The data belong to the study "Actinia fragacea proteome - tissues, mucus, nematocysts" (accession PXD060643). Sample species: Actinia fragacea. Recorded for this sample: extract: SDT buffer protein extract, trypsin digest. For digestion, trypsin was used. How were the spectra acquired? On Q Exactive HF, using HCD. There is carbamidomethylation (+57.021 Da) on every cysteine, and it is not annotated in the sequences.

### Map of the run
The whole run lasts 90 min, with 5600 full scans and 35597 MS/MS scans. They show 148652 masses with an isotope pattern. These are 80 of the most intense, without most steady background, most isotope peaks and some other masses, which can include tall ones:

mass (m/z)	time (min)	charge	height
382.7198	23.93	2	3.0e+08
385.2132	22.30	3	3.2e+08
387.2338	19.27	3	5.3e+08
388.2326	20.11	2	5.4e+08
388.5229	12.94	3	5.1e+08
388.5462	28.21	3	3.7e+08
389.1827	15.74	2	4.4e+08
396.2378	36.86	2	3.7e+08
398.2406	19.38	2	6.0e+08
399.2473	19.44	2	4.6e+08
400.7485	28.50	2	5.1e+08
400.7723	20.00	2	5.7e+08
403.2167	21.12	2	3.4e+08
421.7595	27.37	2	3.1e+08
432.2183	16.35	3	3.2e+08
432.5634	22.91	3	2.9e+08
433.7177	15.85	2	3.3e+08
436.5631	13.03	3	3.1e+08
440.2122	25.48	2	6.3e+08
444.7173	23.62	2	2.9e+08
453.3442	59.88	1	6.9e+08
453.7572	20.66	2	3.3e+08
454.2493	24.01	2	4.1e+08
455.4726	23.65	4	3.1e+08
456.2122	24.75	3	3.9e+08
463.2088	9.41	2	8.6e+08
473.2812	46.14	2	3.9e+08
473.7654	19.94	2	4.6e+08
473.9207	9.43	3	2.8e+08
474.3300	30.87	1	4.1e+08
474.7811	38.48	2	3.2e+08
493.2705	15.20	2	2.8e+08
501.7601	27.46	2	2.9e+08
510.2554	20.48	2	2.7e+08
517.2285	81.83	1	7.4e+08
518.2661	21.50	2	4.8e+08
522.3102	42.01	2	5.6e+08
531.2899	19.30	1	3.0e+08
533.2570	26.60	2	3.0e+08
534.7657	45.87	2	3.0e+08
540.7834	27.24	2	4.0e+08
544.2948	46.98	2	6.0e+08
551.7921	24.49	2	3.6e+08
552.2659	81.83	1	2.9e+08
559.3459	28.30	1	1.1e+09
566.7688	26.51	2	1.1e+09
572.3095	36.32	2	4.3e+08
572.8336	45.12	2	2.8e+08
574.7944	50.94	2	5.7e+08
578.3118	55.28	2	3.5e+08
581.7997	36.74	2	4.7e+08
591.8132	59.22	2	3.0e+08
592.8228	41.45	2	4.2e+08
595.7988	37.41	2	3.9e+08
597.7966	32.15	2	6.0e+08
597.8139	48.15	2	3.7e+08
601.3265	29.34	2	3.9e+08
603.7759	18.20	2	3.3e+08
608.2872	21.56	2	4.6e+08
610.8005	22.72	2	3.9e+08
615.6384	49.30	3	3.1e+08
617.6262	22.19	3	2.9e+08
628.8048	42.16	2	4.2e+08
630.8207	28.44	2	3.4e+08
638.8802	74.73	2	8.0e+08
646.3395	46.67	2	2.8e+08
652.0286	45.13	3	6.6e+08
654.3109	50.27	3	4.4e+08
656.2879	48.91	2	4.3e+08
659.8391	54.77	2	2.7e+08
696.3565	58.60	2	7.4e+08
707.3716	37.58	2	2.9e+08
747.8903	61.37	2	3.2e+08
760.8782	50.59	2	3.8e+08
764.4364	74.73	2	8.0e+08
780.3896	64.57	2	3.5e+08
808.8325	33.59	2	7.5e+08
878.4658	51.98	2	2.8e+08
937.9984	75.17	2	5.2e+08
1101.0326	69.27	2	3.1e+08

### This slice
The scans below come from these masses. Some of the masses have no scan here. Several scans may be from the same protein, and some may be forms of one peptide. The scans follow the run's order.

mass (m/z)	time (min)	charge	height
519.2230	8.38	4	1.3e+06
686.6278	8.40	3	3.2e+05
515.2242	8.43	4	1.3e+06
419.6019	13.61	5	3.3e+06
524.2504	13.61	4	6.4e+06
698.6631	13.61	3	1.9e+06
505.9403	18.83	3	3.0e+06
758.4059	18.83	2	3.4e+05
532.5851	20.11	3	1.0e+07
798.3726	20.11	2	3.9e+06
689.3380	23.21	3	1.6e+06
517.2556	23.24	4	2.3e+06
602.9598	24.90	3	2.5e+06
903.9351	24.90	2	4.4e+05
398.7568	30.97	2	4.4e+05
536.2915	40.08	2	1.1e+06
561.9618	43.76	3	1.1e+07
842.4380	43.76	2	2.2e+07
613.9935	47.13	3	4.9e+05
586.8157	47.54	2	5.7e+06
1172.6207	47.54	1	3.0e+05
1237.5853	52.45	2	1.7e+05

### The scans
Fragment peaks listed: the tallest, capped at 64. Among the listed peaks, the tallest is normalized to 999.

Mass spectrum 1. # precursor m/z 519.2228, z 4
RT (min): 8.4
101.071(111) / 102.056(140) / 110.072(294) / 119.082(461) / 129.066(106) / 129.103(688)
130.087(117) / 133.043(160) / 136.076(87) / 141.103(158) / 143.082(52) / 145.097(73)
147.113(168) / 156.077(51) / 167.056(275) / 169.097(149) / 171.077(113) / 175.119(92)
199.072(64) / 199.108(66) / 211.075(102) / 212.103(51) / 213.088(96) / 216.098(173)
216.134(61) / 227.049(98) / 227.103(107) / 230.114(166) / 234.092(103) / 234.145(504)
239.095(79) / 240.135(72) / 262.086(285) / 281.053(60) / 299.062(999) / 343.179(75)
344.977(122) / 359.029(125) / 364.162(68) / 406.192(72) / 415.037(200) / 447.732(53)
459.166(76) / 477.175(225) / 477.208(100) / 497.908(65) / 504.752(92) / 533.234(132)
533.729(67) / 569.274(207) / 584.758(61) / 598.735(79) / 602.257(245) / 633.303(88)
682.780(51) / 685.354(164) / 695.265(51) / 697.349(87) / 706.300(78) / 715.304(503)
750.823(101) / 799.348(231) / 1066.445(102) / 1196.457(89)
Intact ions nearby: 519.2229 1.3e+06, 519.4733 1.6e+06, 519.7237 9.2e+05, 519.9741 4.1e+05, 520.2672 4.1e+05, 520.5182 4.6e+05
Top candidate: unassigned

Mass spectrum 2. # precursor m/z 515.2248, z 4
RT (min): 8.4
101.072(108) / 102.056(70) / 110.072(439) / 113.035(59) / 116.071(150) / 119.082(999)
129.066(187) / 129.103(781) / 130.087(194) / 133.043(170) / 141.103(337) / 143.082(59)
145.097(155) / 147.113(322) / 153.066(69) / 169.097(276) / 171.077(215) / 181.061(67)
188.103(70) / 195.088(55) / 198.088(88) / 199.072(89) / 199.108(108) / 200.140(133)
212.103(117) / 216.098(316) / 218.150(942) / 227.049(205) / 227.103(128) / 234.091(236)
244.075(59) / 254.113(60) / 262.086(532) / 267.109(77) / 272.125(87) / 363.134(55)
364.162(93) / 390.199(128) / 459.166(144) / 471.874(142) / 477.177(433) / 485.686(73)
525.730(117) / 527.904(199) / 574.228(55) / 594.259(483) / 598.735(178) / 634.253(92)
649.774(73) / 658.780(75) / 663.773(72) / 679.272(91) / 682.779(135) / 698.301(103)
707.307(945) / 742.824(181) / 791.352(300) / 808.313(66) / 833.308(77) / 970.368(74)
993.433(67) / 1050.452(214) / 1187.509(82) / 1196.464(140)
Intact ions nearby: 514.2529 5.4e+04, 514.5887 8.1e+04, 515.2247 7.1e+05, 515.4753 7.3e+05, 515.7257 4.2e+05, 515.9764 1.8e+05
Top candidate: TCTNPAPEHGGKECEGDAK
Chance of being right: 99%
From: Coadhesin-like (LOC116291854, A0A6P8HJ95, Actinia tenebrosa)
Peak labels: 102.06 -> imm E, 110.07 -> imm H, 129.10 -> y(1)-H2O, 130.09 -> y(1)-NH3, 133.04 -> imm C(cam), 141.10 -> internal PA-CO, 147.11 -> y(1), 169.10 -> internal PA, 188.10 -> internal TN-CO, 195.09 -> internal HG, 198.09 -> internal TN-H2O, 199.11 -> internal PE-CO, 200.14 -> y(2)-H2O, 212.10 -> internal NP, 216.10 -> internal TN, 218.15 -> y(2), 227.10 -> internal PE, 234.09 -> a(2), 244.08 -> b(2)-H2O, 262.09 -> b(2), 267.11 -> internal EH, 363.13 -> b(3), 364.16 -> internal PEH, 390.20 -> y(4), 459.17 -> b(4)-H2O, 471.87 -> y(13)+++, 477.18 -> b(4), 525.73 -> y(10)++, 527.90 -> y(15)+++, 574.23 -> b(5), 594.26 -> y(11)++, 649.77 -> y(12)-H2O++, 658.78 -> y(12)++, 679.27 -> y(6), 698.30 -> y(13)-H2O++, 707.31 -> y(13)++, 742.82 -> y(14)++, 791.35 -> y(15)++, 808.31 -> y(7), 993.43 -> y(9), 1050.45 -> y(10), 1187.51 -> y(11)

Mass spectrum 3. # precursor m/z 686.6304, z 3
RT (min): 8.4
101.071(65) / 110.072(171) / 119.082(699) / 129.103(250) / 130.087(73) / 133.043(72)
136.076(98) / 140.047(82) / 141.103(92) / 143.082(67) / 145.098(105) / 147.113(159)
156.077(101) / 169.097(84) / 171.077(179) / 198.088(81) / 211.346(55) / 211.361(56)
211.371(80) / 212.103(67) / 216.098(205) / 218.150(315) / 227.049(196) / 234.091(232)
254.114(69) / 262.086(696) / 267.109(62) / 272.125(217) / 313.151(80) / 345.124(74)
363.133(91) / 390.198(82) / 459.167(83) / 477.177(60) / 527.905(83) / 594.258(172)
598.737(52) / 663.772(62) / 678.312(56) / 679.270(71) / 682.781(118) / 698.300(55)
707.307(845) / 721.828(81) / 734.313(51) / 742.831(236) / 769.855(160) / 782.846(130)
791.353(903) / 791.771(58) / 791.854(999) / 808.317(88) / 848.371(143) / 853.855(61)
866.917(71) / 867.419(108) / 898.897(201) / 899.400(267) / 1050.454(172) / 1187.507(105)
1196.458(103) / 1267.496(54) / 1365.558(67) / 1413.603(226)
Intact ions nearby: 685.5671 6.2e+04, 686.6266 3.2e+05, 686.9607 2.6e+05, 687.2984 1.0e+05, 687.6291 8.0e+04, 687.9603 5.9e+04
The same neutral mass as scan 2, at another charge and at about the same time. Shared peaks include scan 2's y(6), y(7), y(10), y(11), y(11)++, y(13)++, y(14)++ and y(15)++.
Top candidate: TCTNPAPEHGGKECEGDAK
Chance of being right: 99%
From: Coadhesin-like (LOC116291854, A0A6P8HJ95, Actinia tenebrosa)
Peak labels: 110.07 -> imm H, 129.10 -> y(1)-H2O, 130.09 -> y(1)-NH3, 133.04 -> imm C(cam), 141.10 -> internal PA-CO, 147.11 -> y(1), 169.10 -> internal PA, 198.09 -> internal TN-H2O, 212.10 -> internal NP, 216.10 -> internal TN, 218.15 -> y(2), 234.09 -> a(2), 262.09 -> b(2), 267.11 -> internal EH, 313.15 -> internal TNP, 345.12 -> b(3)-H2O, 363.13 -> b(3), 390.20 -> y(4), 459.17 -> b(4)-H2O, 477.18 -> b(4), 594.26 -> y(11)++, 679.27 -> y(6), 698.30 -> y(13)-H2O++, 707.31 -> y(13)++, 734.31 -> y(14)-NH3++, 742.83 -> y(14)++, 782.85 -> y(15)-NH3++, 791.35 -> y(15)++, 791.85 -> y(15)++ iso1, 808.32 -> y(7), 848.37 -> y(16)++, 898.90 -> y(17)++, 899.40 -> y(17)++ iso1, 1050.45 -> y(10), 1187.51 -> y(11), 1413.60 -> y(13)

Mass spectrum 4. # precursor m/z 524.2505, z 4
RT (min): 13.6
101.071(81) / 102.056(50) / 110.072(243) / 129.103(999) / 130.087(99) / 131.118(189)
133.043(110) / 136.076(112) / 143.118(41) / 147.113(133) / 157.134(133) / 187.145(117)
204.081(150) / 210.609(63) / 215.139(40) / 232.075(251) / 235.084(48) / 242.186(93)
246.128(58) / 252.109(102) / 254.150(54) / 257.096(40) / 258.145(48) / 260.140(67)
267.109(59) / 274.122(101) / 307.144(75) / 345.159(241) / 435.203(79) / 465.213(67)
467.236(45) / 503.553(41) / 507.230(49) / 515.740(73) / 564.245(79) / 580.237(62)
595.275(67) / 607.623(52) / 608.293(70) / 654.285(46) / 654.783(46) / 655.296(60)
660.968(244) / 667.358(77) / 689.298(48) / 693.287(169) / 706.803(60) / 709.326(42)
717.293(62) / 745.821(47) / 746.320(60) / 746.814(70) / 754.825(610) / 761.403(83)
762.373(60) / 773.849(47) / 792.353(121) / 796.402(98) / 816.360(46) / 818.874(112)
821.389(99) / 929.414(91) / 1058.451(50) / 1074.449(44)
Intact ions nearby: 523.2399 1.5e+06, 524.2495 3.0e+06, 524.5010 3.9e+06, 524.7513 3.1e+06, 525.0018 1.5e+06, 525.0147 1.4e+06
Top candidate: ICALKPSEHEHVEECQK
Chance of being right: 99%
From: Coadhesin-like (LOC116291854, A0A6P8HJ95, Actinia tenebrosa)
Peak labels: 101.07 -> imm Q, 102.06 -> imm E, 110.07 -> imm H, 129.10 -> y(1)-H2O, 130.09 -> y(1)-NH3, 133.04 -> imm C(cam), 147.11 -> y(1), 204.08 -> internal CA-CO, 232.08 -> internal CA, 242.19 -> internal LK, 246.13 -> a(2), 258.15 -> y(2)-NH3, 267.11 -> internal EH, 274.12 -> b(2), 345.16 -> b(3), 435.20 -> y(3), 465.21 -> y(7)++, 503.55 -> y(12)+++, 564.25 -> y(4), 580.24 -> internal PSEHE, 607.62 -> y(15)+++, 660.97 -> y(16)+++, 693.29 -> y(5), 717.29 -> internal PSEHEH, 745.82 -> y(12)-H2O++, 746.32 -> y(12)-H2O++ iso1, 754.83 -> y(12)++, 792.35 -> y(6), 818.87 -> y(13)++, 821.39 -> b(14)-H2O++, 929.41 -> y(7), 1058.45 -> y(8)

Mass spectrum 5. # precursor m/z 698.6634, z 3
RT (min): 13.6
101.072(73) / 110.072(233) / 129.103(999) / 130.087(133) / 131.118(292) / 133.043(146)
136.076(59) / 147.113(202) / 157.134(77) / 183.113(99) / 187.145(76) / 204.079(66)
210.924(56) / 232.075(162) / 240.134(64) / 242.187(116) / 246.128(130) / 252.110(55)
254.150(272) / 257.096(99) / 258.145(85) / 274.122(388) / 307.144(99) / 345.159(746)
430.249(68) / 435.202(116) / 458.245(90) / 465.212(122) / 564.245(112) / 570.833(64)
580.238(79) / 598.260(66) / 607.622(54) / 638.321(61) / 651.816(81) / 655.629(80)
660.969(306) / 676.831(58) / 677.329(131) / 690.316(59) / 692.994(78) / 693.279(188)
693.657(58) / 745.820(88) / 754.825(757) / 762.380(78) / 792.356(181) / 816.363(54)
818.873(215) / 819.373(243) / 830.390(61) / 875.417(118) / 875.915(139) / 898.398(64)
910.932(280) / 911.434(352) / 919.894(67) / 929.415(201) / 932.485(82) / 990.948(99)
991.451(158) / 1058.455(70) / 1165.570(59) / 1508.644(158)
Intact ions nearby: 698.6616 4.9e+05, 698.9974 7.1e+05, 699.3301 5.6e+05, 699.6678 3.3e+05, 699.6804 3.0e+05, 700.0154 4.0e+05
The same neutral mass as scan 4, in a different charge state and at about the same time. Recurring here: scan 4's y(6), y(7), y(7)++, y(8), y(12)++, y(13)++, y(15)+++ and y(16)+++.
Top candidate: ICALKPSEHEHVEECQK
Chance of being right: 99%
From: Coadhesin-like (LOC116291854, A0A6P8HJ95, Actinia tenebrosa)
Peak labels: 101.07 -> imm Q, 110.07 -> imm H, 129.10 -> y(1)-H2O, 130.09 -> y(1)-NH3, 133.04 -> imm C(cam), 147.11 -> y(1), 204.08 -> internal CA-CO, 232.08 -> internal CA, 242.19 -> internal LK, 246.13 -> a(2), 258.15 -> y(2)-NH3, 274.12 -> b(2), 345.16 -> b(3), 430.25 -> a(4), 435.20 -> y(3), 458.25 -> b(4), 465.21 -> y(7)++, 564.25 -> y(4), 580.24 -> internal PSEHE, 598.26 -> y(9)++, 607.62 -> y(15)+++, 651.82 -> b(11)++, 660.97 -> y(16)+++, 692.99 -> p-NH3+++, 745.82 -> y(12)-H2O++, 754.83 -> y(12)++, 792.36 -> y(6), 818.87 -> y(13)++, 819.37 -> y(13)++ iso1, 830.39 -> b(14)++, 875.42 -> y(14)++, 875.92 -> y(14)++ iso1, 910.93 -> y(15)++, 911.43 -> y(15)++ iso1, 929.42 -> y(7), 990.95 -> y(16)++, 991.45 -> y(16)++ iso1, 1058.46 -> y(8), 1165.57 -> b(10), 1508.64 -> y(12)

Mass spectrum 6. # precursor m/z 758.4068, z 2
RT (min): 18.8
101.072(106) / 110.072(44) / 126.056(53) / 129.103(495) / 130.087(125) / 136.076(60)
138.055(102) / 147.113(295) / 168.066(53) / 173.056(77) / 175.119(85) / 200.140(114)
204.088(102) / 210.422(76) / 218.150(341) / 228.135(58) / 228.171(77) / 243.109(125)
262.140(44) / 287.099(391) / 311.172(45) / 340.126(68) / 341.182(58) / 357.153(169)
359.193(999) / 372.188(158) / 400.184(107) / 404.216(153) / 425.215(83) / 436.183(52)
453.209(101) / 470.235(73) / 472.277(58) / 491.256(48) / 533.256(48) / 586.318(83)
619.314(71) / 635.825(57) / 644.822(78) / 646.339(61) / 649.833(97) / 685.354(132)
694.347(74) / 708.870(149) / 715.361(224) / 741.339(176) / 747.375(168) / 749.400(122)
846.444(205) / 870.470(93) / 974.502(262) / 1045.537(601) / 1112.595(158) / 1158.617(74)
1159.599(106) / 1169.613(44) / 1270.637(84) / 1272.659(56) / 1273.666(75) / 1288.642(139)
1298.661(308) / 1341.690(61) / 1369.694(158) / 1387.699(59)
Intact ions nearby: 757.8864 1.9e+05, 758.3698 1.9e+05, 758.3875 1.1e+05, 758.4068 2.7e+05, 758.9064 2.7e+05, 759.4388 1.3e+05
Top candidate: VKELERDLEGEAK
Chance of being right: 98%
From: Myosin heavy chain, striated muscle-like isoform X1 (LOC116299520, A0A6P8IE54, Actinia tenebrosa)
Peak labels: 129.10 -> y(1)-H2O, 130.09 -> y(1)-NH3, 147.11 -> y(1), 200.14 -> y(2)-H2O, 218.15 -> y(2), 228.17 -> b(2), 404.22 -> y(4), 533.26 -> y(5), 635.83 -> y(11)-H2O++, 644.82 -> y(11)++, 646.34 -> y(6), 649.83 -> b(11)++, 685.35 -> b(12)++, 708.87 -> y(12)++, 749.40 -> p-H2O++, 870.47 -> b(7), 1112.60 -> b(9), 1159.60 -> y(10), 1169.61 -> b(10), 1270.64 -> y(11)-H2O, 1288.64 -> y(11), 1298.66 -> b(11), 1369.69 -> b(12)
Likely also present: GGQNIAQVQQSTGAR [z=2] - 175.12 -> y(1), 243.11 -> b(3), 357.15 -> b(4), 470.24 -> b(5), 491.26 -> y(5), 619.31 -> y(6), 747.38 -> y(7), 846.44 -> y(8), 974.50 -> y(9), 1045.54 -> y(10), 1158.62 -> y(11), 1272.66 -> y(12)

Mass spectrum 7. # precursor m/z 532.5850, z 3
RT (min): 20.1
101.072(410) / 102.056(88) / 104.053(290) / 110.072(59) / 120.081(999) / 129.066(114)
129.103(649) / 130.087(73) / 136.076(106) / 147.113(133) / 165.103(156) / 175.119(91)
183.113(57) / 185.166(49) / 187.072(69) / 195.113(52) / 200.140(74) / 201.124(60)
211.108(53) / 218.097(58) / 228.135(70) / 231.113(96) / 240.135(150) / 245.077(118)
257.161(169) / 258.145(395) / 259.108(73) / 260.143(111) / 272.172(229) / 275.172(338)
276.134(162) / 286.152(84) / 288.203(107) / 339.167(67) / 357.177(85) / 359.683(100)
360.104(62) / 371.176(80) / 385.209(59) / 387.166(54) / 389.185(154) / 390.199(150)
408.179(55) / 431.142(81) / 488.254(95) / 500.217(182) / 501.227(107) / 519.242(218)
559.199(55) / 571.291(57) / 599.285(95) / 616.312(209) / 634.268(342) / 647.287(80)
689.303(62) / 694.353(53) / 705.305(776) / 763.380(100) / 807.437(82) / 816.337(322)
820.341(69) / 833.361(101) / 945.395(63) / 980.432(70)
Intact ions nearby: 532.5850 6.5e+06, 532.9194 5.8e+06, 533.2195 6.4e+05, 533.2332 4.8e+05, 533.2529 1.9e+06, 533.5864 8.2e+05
Top candidate: MKEVQFQADEDQK
Chance of being right: 99%
From: Myosin heavy chain, striated muscle-like isoform X1 (LOC116299520, A0A6P8IE54, Actinia tenebrosa)
Peak labels: 101.07 -> imm Q, 102.06 -> imm E, 104.05 -> imm M, 120.08 -> imm F, 129.10 -> y(1)-H2O, 130.09 -> y(1)-NH3, 147.11 -> y(1), 187.07 -> internal AD, 200.14 -> internal VQ-CO, 228.14 -> internal VQ, 245.08 -> internal DE, 257.16 -> y(2)-H2O, 258.15 -> y(2)-NH3, 260.14 -> b(2), 275.17 -> y(2), 276.13 -> internal QF, 339.17 -> internal EVQ-H2O, 357.18 -> internal EVQ, 360.10 -> internal DED, 371.18 -> b(3)-H2O, 389.19 -> b(3), 390.20 -> y(3), 408.18 -> y(7)-H2O++, 431.14 -> internal ADED, 488.25 -> b(4), 501.23 -> y(4)-H2O, 519.24 -> y(4), 599.29 -> b(5)-NH3, 616.31 -> b(5), 634.27 -> y(5), 705.31 -> y(6), 763.38 -> b(6), 816.34 -> y(7)-NH3, 833.36 -> y(7), 980.43 -> y(8)

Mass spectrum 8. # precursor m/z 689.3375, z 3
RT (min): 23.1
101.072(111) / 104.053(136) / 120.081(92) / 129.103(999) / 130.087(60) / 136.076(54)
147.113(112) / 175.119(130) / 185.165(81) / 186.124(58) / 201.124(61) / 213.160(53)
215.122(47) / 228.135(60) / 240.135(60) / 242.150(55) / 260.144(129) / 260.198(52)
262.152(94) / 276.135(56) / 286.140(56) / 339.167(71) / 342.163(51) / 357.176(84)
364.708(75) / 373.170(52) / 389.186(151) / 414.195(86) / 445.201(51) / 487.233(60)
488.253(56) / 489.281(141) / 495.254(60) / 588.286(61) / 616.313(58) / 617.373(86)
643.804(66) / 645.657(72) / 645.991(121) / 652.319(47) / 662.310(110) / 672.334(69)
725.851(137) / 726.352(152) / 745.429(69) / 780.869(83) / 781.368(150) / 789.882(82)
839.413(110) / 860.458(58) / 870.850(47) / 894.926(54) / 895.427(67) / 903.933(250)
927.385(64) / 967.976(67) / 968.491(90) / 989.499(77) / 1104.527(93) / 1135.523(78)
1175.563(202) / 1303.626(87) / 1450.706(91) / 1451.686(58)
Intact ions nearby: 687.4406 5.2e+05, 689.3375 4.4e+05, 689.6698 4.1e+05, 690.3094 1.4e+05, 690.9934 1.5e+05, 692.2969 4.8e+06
Relative to scan 7, the neutral mass is about 470.26 Da heavier. Shared peaks include scan 7's b(2), b(3), b(4) and b(5). Shifted by that mass: scan 7's y(1) to 617.37 (y(5) here), y(2) to 745.43 (y(6) here), y(3) to 860.46 (y(7) here), y(4) to 989.50 (y(8) here), y(5) to 1104.53 (y(9) here).
Top candidate: MKEVQFQADEDQKNLSR
Chance of being right: 99%
From: Myosin heavy chain, striated muscle-like isoform X1 (LOC116299520, A0A6P8IE54, Actinia tenebrosa)
Peak labels: 101.07 -> imm Q, 104.05 -> imm M, 120.08 -> imm F, 175.12 -> y(1), 201.12 -> internal LS, 228.14 -> internal VQ, 260.14 -> b(2), 262.15 -> y(2), 276.14 -> internal QF, 339.17 -> internal EVQ-H2O, 357.18 -> internal EVQ, 364.71 -> y(6)-NH3++, 389.19 -> b(3), 488.25 -> b(4), 489.28 -> y(4), 495.25 -> y(8)++, 588.29 -> y(10)++, 616.31 -> b(5), 617.37 -> y(5), 643.80 -> y(11)-NH3++, 645.66 -> y(16)+++, 645.99 -> y(16)+++ iso1, 652.32 -> y(11)++, 725.85 -> y(12)++, 726.35 -> y(12)++ iso1, 745.43 -> y(6), 781.37 -> y(13)-NH3++, 789.88 -> y(13)++, 839.41 -> y(14)++, 860.46 -> y(7), 894.93 -> y(15)-H2O++, 895.43 -> y(15)-NH3++, 903.93 -> y(15)++, 967.98 -> y(16)++, 989.50 -> y(8), 1104.53 -> y(9), 1175.56 -> y(10), 1303.63 -> y(11), 1450.71 -> y(12)

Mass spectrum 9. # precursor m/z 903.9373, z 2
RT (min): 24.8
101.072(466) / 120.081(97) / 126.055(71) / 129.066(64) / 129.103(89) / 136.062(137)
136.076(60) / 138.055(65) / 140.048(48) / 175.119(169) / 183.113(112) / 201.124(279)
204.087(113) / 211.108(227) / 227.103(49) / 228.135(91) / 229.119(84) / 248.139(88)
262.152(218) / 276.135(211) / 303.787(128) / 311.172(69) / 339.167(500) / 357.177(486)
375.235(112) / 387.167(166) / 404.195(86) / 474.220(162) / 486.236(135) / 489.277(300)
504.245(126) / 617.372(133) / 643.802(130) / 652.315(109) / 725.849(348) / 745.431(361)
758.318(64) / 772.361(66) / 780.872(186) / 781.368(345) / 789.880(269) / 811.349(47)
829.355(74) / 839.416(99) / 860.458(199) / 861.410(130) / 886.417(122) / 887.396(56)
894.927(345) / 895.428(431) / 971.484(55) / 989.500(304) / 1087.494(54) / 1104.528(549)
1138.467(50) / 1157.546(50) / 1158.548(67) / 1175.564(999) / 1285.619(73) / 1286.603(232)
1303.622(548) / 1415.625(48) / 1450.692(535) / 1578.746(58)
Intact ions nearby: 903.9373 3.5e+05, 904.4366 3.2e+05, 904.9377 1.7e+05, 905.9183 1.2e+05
Against scan 8, the neutral mass is about 259.13 Da lighter. Shared peaks include that scan's y(9), y(10), y(11), y(11)++, y(12), y(12)++, y(13)++ and y(14)++. Moved by the same mass: that scan's b(4) to 229.12 (b(2) here), b(5) to 357.18 (b(3) here).
Top candidate: EVQFQADEDQKNLSR
Chance of being right: 99%
From: Myosin heavy chain, striated muscle-like isoform X1 (LOC116299520, A0A6P8IE54, Actinia tenebrosa)
Peak labels: 101.07 -> imm Q, 120.08 -> imm F, 175.12 -> y(1), 201.12 -> a(2), 211.11 -> b(2)-H2O, 228.14 -> internal VQ, 229.12 -> b(2), 248.14 -> internal QF-CO, 262.15 -> y(2), 276.14 -> internal QF, 339.17 -> b(3)-H2O, 357.18 -> b(3), 375.24 -> y(3), 404.20 -> internal QFQ, 486.24 -> b(4)-H2O, 489.28 -> y(4), 504.25 -> b(4), 617.37 -> y(5), 643.80 -> y(11)-NH3++, 652.32 -> y(11)++, 725.85 -> y(12)++, 745.43 -> y(6), 780.87 -> y(13)-H2O++, 781.37 -> y(13)-NH3++, 789.88 -> y(13)++, 839.42 -> y(14)++, 860.46 -> y(7), 894.93 -> p-H2O++, 895.43 -> p-NH3++, 971.48 -> y(8)-H2O, 989.50 -> y(8), 1087.49 -> y(9)-NH3, 1104.53 -> y(9), 1157.55 -> y(10)-H2O, 1158.55 -> y(10)-NH3, 1175.56 -> y(10), 1285.62 -> y(11)-H2O, 1286.60 -> y(11)-NH3, 1303.62 -> y(11), 1450.69 -> y(12), 1578.75 -> y(13)

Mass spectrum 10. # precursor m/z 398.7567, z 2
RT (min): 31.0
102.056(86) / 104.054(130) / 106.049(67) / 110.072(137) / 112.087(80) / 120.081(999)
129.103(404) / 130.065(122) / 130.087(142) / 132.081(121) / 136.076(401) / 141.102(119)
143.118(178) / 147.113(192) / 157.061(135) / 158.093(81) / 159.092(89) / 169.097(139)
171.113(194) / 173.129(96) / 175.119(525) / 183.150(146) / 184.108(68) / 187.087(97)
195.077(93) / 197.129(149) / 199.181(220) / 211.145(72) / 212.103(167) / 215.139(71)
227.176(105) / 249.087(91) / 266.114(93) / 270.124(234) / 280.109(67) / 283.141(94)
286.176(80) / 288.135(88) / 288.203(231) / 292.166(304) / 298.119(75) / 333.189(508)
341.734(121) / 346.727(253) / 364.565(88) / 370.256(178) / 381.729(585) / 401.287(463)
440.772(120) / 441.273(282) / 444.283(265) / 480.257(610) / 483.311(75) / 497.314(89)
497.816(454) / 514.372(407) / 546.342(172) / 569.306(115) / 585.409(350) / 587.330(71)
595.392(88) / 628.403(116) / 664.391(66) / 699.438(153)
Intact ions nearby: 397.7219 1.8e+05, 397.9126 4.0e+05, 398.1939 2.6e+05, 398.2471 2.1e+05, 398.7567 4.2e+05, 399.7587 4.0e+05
Top candidate: NPAILLR
Chance of being right: 99%
From: Beta-galactosidase (LOC116296428, A0A6P8HY59, Actinia tenebrosa)
Peak labels: 112.09 -> imm R-NH3, 158.09 -> y(1)-NH3, 175.12 -> y(1), 184.11 -> a(2), 195.08 -> b(2)-NH3, 212.10 -> b(2), 266.11 -> b(3)-NH3, 283.14 -> b(3), 288.20 -> y(2), 341.73 -> y(6)++, 401.29 -> y(3), 514.37 -> y(4), 585.41 -> y(5)

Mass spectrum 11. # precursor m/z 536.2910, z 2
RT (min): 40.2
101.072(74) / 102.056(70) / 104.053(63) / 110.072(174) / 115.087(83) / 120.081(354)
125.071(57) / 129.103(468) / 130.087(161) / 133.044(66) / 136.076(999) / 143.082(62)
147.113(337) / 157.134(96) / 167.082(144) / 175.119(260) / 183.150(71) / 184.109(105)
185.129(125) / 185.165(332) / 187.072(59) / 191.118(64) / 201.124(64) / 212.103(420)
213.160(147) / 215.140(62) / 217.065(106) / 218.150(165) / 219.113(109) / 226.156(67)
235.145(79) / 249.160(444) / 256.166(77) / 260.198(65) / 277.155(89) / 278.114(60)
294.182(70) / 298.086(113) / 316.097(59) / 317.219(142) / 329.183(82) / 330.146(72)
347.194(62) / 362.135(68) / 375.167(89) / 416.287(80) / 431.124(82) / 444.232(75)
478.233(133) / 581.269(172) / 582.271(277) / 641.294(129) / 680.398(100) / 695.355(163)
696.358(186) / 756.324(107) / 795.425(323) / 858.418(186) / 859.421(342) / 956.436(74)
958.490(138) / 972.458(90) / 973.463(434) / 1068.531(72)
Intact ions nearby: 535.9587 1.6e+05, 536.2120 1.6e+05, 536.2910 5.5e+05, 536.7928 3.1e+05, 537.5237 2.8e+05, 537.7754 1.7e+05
Top candidate: LYDTYVGIK
Chance of being right: 99%
From: Uncharacterized protein LOC116291263 (LOC116291263, A0A6P8HH42, Actinia tenebrosa)
Peak labels: 129.10 -> y(1)-H2O, 130.09 -> y(1)-NH3, 136.08 -> imm Y, 147.11 -> y(1), 249.16 -> a(2), 260.20 -> y(2), 277.16 -> b(2), 317.22 -> y(3), 416.29 -> y(4), 680.40 -> y(6), 795.43 -> y(7), 958.49 -> y(8)

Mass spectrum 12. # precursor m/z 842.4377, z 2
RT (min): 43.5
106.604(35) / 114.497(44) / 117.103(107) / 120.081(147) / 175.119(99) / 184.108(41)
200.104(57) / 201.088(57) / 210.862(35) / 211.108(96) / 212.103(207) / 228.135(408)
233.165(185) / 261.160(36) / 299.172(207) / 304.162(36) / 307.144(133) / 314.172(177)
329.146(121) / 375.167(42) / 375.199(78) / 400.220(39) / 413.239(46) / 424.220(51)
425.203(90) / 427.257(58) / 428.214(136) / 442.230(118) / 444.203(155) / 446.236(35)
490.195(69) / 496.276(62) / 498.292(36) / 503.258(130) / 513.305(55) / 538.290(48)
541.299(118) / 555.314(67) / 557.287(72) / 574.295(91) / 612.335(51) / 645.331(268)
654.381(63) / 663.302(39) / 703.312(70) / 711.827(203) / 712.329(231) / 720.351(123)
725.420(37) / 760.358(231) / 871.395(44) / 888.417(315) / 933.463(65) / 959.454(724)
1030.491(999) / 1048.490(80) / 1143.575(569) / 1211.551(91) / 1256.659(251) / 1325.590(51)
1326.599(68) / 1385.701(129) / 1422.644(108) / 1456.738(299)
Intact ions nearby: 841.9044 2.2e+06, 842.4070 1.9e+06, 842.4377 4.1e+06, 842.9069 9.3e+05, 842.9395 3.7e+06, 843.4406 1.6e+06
Top candidate: VQAELLAAQDAAGAAER
Chance of being right: 99%
From: Myosin heavy chain, striated muscle-like isoform X1 (LOC116299520, A0A6P8IE54, Actinia tenebrosa)
Peak labels: 175.12 -> y(1), 200.10 -> internal QA, 201.09 -> internal AE, 211.11 -> b(2)-NH3, 228.14 -> b(2), 299.17 -> b(3), 304.16 -> y(2), 314.17 -> internal AEL, 329.15 -> internal QAE, 375.20 -> y(3), 400.22 -> a(4), 427.26 -> internal AELL, 428.21 -> b(4), 442.23 -> internal QAEL, 446.24 -> y(4), 503.26 -> y(5), 513.31 -> a(5), 541.30 -> b(5), 574.30 -> y(6), 645.33 -> y(7), 654.38 -> b(6), 725.42 -> b(7), 760.36 -> y(8), 871.40 -> y(9)-NH3, 888.42 -> y(9), 959.45 -> y(10), 1030.49 -> y(11), 1143.58 -> y(12), 1256.66 -> y(13), 1385.70 -> y(14), 1456.74 -> y(15)

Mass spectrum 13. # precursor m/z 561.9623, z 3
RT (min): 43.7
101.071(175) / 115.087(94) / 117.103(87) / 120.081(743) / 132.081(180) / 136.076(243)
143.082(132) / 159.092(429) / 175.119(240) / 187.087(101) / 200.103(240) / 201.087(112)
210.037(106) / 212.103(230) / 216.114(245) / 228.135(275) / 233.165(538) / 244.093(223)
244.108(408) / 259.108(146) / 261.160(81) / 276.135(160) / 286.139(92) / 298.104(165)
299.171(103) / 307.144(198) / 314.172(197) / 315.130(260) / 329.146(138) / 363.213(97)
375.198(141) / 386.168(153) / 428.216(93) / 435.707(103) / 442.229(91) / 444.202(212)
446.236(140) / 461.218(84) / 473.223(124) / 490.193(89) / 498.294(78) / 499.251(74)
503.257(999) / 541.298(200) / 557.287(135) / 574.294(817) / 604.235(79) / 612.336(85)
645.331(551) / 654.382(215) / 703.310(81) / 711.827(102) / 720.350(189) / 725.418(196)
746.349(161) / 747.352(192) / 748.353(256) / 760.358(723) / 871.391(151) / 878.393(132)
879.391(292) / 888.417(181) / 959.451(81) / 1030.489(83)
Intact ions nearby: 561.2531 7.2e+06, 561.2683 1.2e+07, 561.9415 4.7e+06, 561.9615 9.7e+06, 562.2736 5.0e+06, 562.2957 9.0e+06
Same neutral mass as scan 12, at another charge and at about the same time. Recurring here: scan 12's y(4), y(5), y(6), y(7), y(8), y(9), y(10) and y(11).
Top candidate: VQAELLAAQDAAGAAER
Chance of being right: 99%
From: Myosin heavy chain, striated muscle-like isoform X1 (LOC116299520, A0A6P8IE54, Actinia tenebrosa)
Peak labels: 101.07 -> imm Q, 175.12 -> y(1), 200.10 -> internal AAG, 228.14 -> b(2), 299.17 -> b(3), 314.17 -> internal AEL, 315.13 -> internal AQD, 329.15 -> internal QAE, 375.20 -> y(3), 386.17 -> internal AAQD, 428.22 -> b(4), 435.71 -> y(9)-H2O++, 442.23 -> internal QAEL, 446.24 -> y(4), 503.26 -> y(5), 541.30 -> b(5), 574.29 -> y(6), 645.33 -> y(7), 654.38 -> b(6), 725.42 -> b(7), 760.36 -> y(8), 871.39 -> y(9)-NH3, 888.42 -> y(9), 959.45 -> y(10), 1030.49 -> y(11)

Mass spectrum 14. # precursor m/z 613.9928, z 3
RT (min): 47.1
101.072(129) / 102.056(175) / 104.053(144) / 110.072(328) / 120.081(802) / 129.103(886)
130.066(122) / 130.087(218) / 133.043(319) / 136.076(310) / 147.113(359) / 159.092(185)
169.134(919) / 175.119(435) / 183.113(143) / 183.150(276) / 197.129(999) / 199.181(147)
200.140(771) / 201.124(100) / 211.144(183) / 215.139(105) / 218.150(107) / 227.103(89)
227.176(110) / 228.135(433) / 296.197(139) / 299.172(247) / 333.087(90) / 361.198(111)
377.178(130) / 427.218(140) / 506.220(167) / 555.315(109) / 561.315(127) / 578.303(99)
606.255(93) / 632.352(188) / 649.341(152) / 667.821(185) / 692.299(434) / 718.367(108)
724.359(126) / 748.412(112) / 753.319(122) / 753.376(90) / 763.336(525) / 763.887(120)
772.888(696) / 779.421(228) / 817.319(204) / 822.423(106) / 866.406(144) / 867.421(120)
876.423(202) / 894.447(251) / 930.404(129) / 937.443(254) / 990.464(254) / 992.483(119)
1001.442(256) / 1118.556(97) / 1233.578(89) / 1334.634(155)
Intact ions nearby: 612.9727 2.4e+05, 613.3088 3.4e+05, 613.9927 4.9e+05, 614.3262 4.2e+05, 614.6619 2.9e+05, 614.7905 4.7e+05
Top candidate: VPVPLTDKNIAWESDR
Chance of being right: 99%
From: Cell cycle control protein 50A-like isoform X1 (LOC116297285, A0A6P8I0U1, Actinia tenebrosa)
Peak labels: 102.06 -> imm E, 159.09 -> imm W, 169.13 -> a(2), 175.12 -> y(1), 197.13 -> b(2), 296.20 -> b(3), 299.17 -> internal NIA, 377.18 -> y(3), 427.22 -> internal PLTD, 506.22 -> y(4), 555.32 -> internal PLTDK, 667.82 -> y(11)++, 692.30 -> y(5), 724.36 -> y(12)++, 763.34 -> y(6), 763.89 -> y(13)-H2O++, 772.89 -> y(13)++, 822.42 -> y(14)++, 876.42 -> y(7), 990.46 -> y(8), 1118.56 -> y(9), 1233.58 -> y(10), 1334.63 -> y(11)

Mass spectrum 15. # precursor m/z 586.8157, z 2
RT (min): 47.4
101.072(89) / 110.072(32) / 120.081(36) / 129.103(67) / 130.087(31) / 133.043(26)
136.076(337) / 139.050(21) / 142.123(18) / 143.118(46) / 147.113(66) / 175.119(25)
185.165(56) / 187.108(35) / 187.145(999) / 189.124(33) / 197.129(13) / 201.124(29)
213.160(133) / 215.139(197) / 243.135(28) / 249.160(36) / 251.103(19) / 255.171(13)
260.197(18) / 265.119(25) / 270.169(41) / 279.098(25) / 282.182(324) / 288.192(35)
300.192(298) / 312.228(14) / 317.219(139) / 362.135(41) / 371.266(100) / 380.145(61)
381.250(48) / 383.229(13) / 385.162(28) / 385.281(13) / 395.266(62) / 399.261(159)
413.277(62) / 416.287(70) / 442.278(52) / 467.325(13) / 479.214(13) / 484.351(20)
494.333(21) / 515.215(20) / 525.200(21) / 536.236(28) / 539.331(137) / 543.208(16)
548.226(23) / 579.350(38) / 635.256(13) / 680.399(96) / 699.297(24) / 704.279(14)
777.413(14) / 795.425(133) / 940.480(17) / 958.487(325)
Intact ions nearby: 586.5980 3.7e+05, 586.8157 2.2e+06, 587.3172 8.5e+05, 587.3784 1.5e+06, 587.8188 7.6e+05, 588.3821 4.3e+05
Relative to scan 11, the neutral mass is about 101.05 Da heavier. Recurring here: scan 11's y(1), y(2), y(3), y(4), y(6), y(7) and y(8).
Top candidate: TLYDTYVGIK
Chance of being right: 99%
From: Uncharacterized protein LOC116291263 (LOC116291263, A0A6P8HH42, Actinia tenebrosa)
Peak labels: 129.10 -> y(1)-H2O, 130.09 -> y(1)-NH3, 136.08 -> imm Y, 147.11 -> y(1), 187.15 -> a(2), 197.13 -> b(2)-H2O, 215.14 -> b(2), 251.10 -> internal YD-CO, 260.20 -> y(2), 265.12 -> internal TY, 279.10 -> internal YD, 300.19 -> y(3)-NH3, 317.22 -> y(3), 362.14 -> internal YDT-H2O, 380.15 -> internal YDT, 399.26 -> y(4)-NH3, 416.29 -> y(4), 479.21 -> internal DTYV, 543.21 -> internal YDTY, 579.35 -> y(5), 680.40 -> y(6), 777.41 -> y(7)-H2O, 795.43 -> y(7), 940.48 -> y(8)-H2O, 958.49 -> y(8)

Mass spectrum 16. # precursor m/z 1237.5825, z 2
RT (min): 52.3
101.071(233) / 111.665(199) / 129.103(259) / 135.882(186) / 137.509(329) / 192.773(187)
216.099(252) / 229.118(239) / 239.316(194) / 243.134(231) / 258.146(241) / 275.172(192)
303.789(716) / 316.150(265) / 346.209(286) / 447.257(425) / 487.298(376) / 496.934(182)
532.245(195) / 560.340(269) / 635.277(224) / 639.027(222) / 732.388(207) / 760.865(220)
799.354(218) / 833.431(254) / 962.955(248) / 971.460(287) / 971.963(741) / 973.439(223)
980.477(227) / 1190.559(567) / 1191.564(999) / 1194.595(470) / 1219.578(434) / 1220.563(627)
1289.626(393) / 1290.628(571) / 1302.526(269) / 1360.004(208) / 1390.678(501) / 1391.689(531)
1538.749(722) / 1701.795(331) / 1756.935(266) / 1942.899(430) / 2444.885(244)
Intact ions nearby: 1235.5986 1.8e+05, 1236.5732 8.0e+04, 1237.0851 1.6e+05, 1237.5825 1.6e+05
Top candidate: unassigned

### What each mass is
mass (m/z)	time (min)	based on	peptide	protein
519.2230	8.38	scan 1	unknown	-
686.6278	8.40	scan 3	TCTNPAPEHGGKECEGDAK	Coadhesin-like (A0A6P8HJ95)
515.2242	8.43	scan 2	TCTNPAPEHGGKECEGDAK	Coadhesin-like (A0A6P8HJ95)
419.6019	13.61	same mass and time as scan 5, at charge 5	ICALKPSEHEHVEECQK	Coadhesin-like (A0A6P8HJ95)
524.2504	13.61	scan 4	ICALKPSEHEHVEECQK	Coadhesin-like (A0A6P8HJ95)
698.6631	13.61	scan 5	ICALKPSEHEHVEECQK	Coadhesin-like (A0A6P8HJ95)
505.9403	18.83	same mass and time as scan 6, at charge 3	VKELERDLEGEAK	Myosin heavy chain, striated muscle-like isoform X1 (A0A6P8IE54)
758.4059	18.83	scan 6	VKELERDLEGEAK	Myosin heavy chain, striated muscle-like isoform X1 (A0A6P8IE54)
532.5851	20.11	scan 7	MKEVQFQADEDQK	Myosin heavy chain, striated muscle-like isoform X1 (A0A6P8IE54)
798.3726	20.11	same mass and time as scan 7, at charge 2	MKEVQFQADEDQK	Myosin heavy chain, striated muscle-like isoform X1 (A0A6P8IE54)
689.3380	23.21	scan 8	MKEVQFQADEDQKNLSR	Myosin heavy chain, striated muscle-like isoform X1 (A0A6P8IE54)
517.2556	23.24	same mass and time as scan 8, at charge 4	MKEVQFQADEDQKNLSR	Myosin heavy chain, striated muscle-like isoform X1 (A0A6P8IE54)
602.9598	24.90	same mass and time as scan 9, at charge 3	EVQFQADEDQKNLSR	Myosin heavy chain, striated muscle-like isoform X1 (A0A6P8IE54)
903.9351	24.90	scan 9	EVQFQADEDQKNLSR	Myosin heavy chain, striated muscle-like isoform X1 (A0A6P8IE54)
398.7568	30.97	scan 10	NPAILLR	Beta-galactosidase (A0A6P8HY59)
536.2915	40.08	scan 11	LYDTYVGIK	Uncharacterized protein LOC116291263 (A0A6P8HH42)
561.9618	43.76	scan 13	VQAELLAAQDAAGAAER	Myosin heavy chain, striated muscle-like isoform X1 (A0A6P8IE54)
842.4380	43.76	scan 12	VQAELLAAQDAAGAAER	Myosin heavy chain, striated muscle-like isoform X1 (A0A6P8IE54)
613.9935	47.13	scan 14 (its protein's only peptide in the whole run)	VPVPLTDKNIAWESDR	Cell cycle control protein 50A-like isoform X1 (A0A6P8I0U1) (rests on one peptide)
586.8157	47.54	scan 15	TLYDTYVGIK	Uncharacterized protein LOC116291263 (A0A6P8HH42)
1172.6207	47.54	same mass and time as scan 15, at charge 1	TLYDTYVGIK	Uncharacterized protein LOC116291263 (A0A6P8HH42)
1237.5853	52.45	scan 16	unknown	-

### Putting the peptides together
- Scans 2, 3, 4 and 5: 2 peptides of Coadhesin-like (LOC116291854, A0A6P8HJ95, Actinia tenebrosa). These scans cover residues 91-109 and 546-562 of its 611 residues.
- Scans 6, 7, 8, 9, 12 and 13: 5 peptides of Myosin heavy chain, striated muscle-like isoform X1 (LOC116299520, A0A6P8IE54, Actinia tenebrosa). These scans cover residues 1755-1771, 1809-1821 and 1837-1853 of its 1948 residues.
- Scans 11 and 15: 2 peptides of Uncharacterized protein LOC116291263 (LOC116291263, A0A6P8HH42, Actinia tenebrosa). These scans cover residues 151-160 of its 187 residues.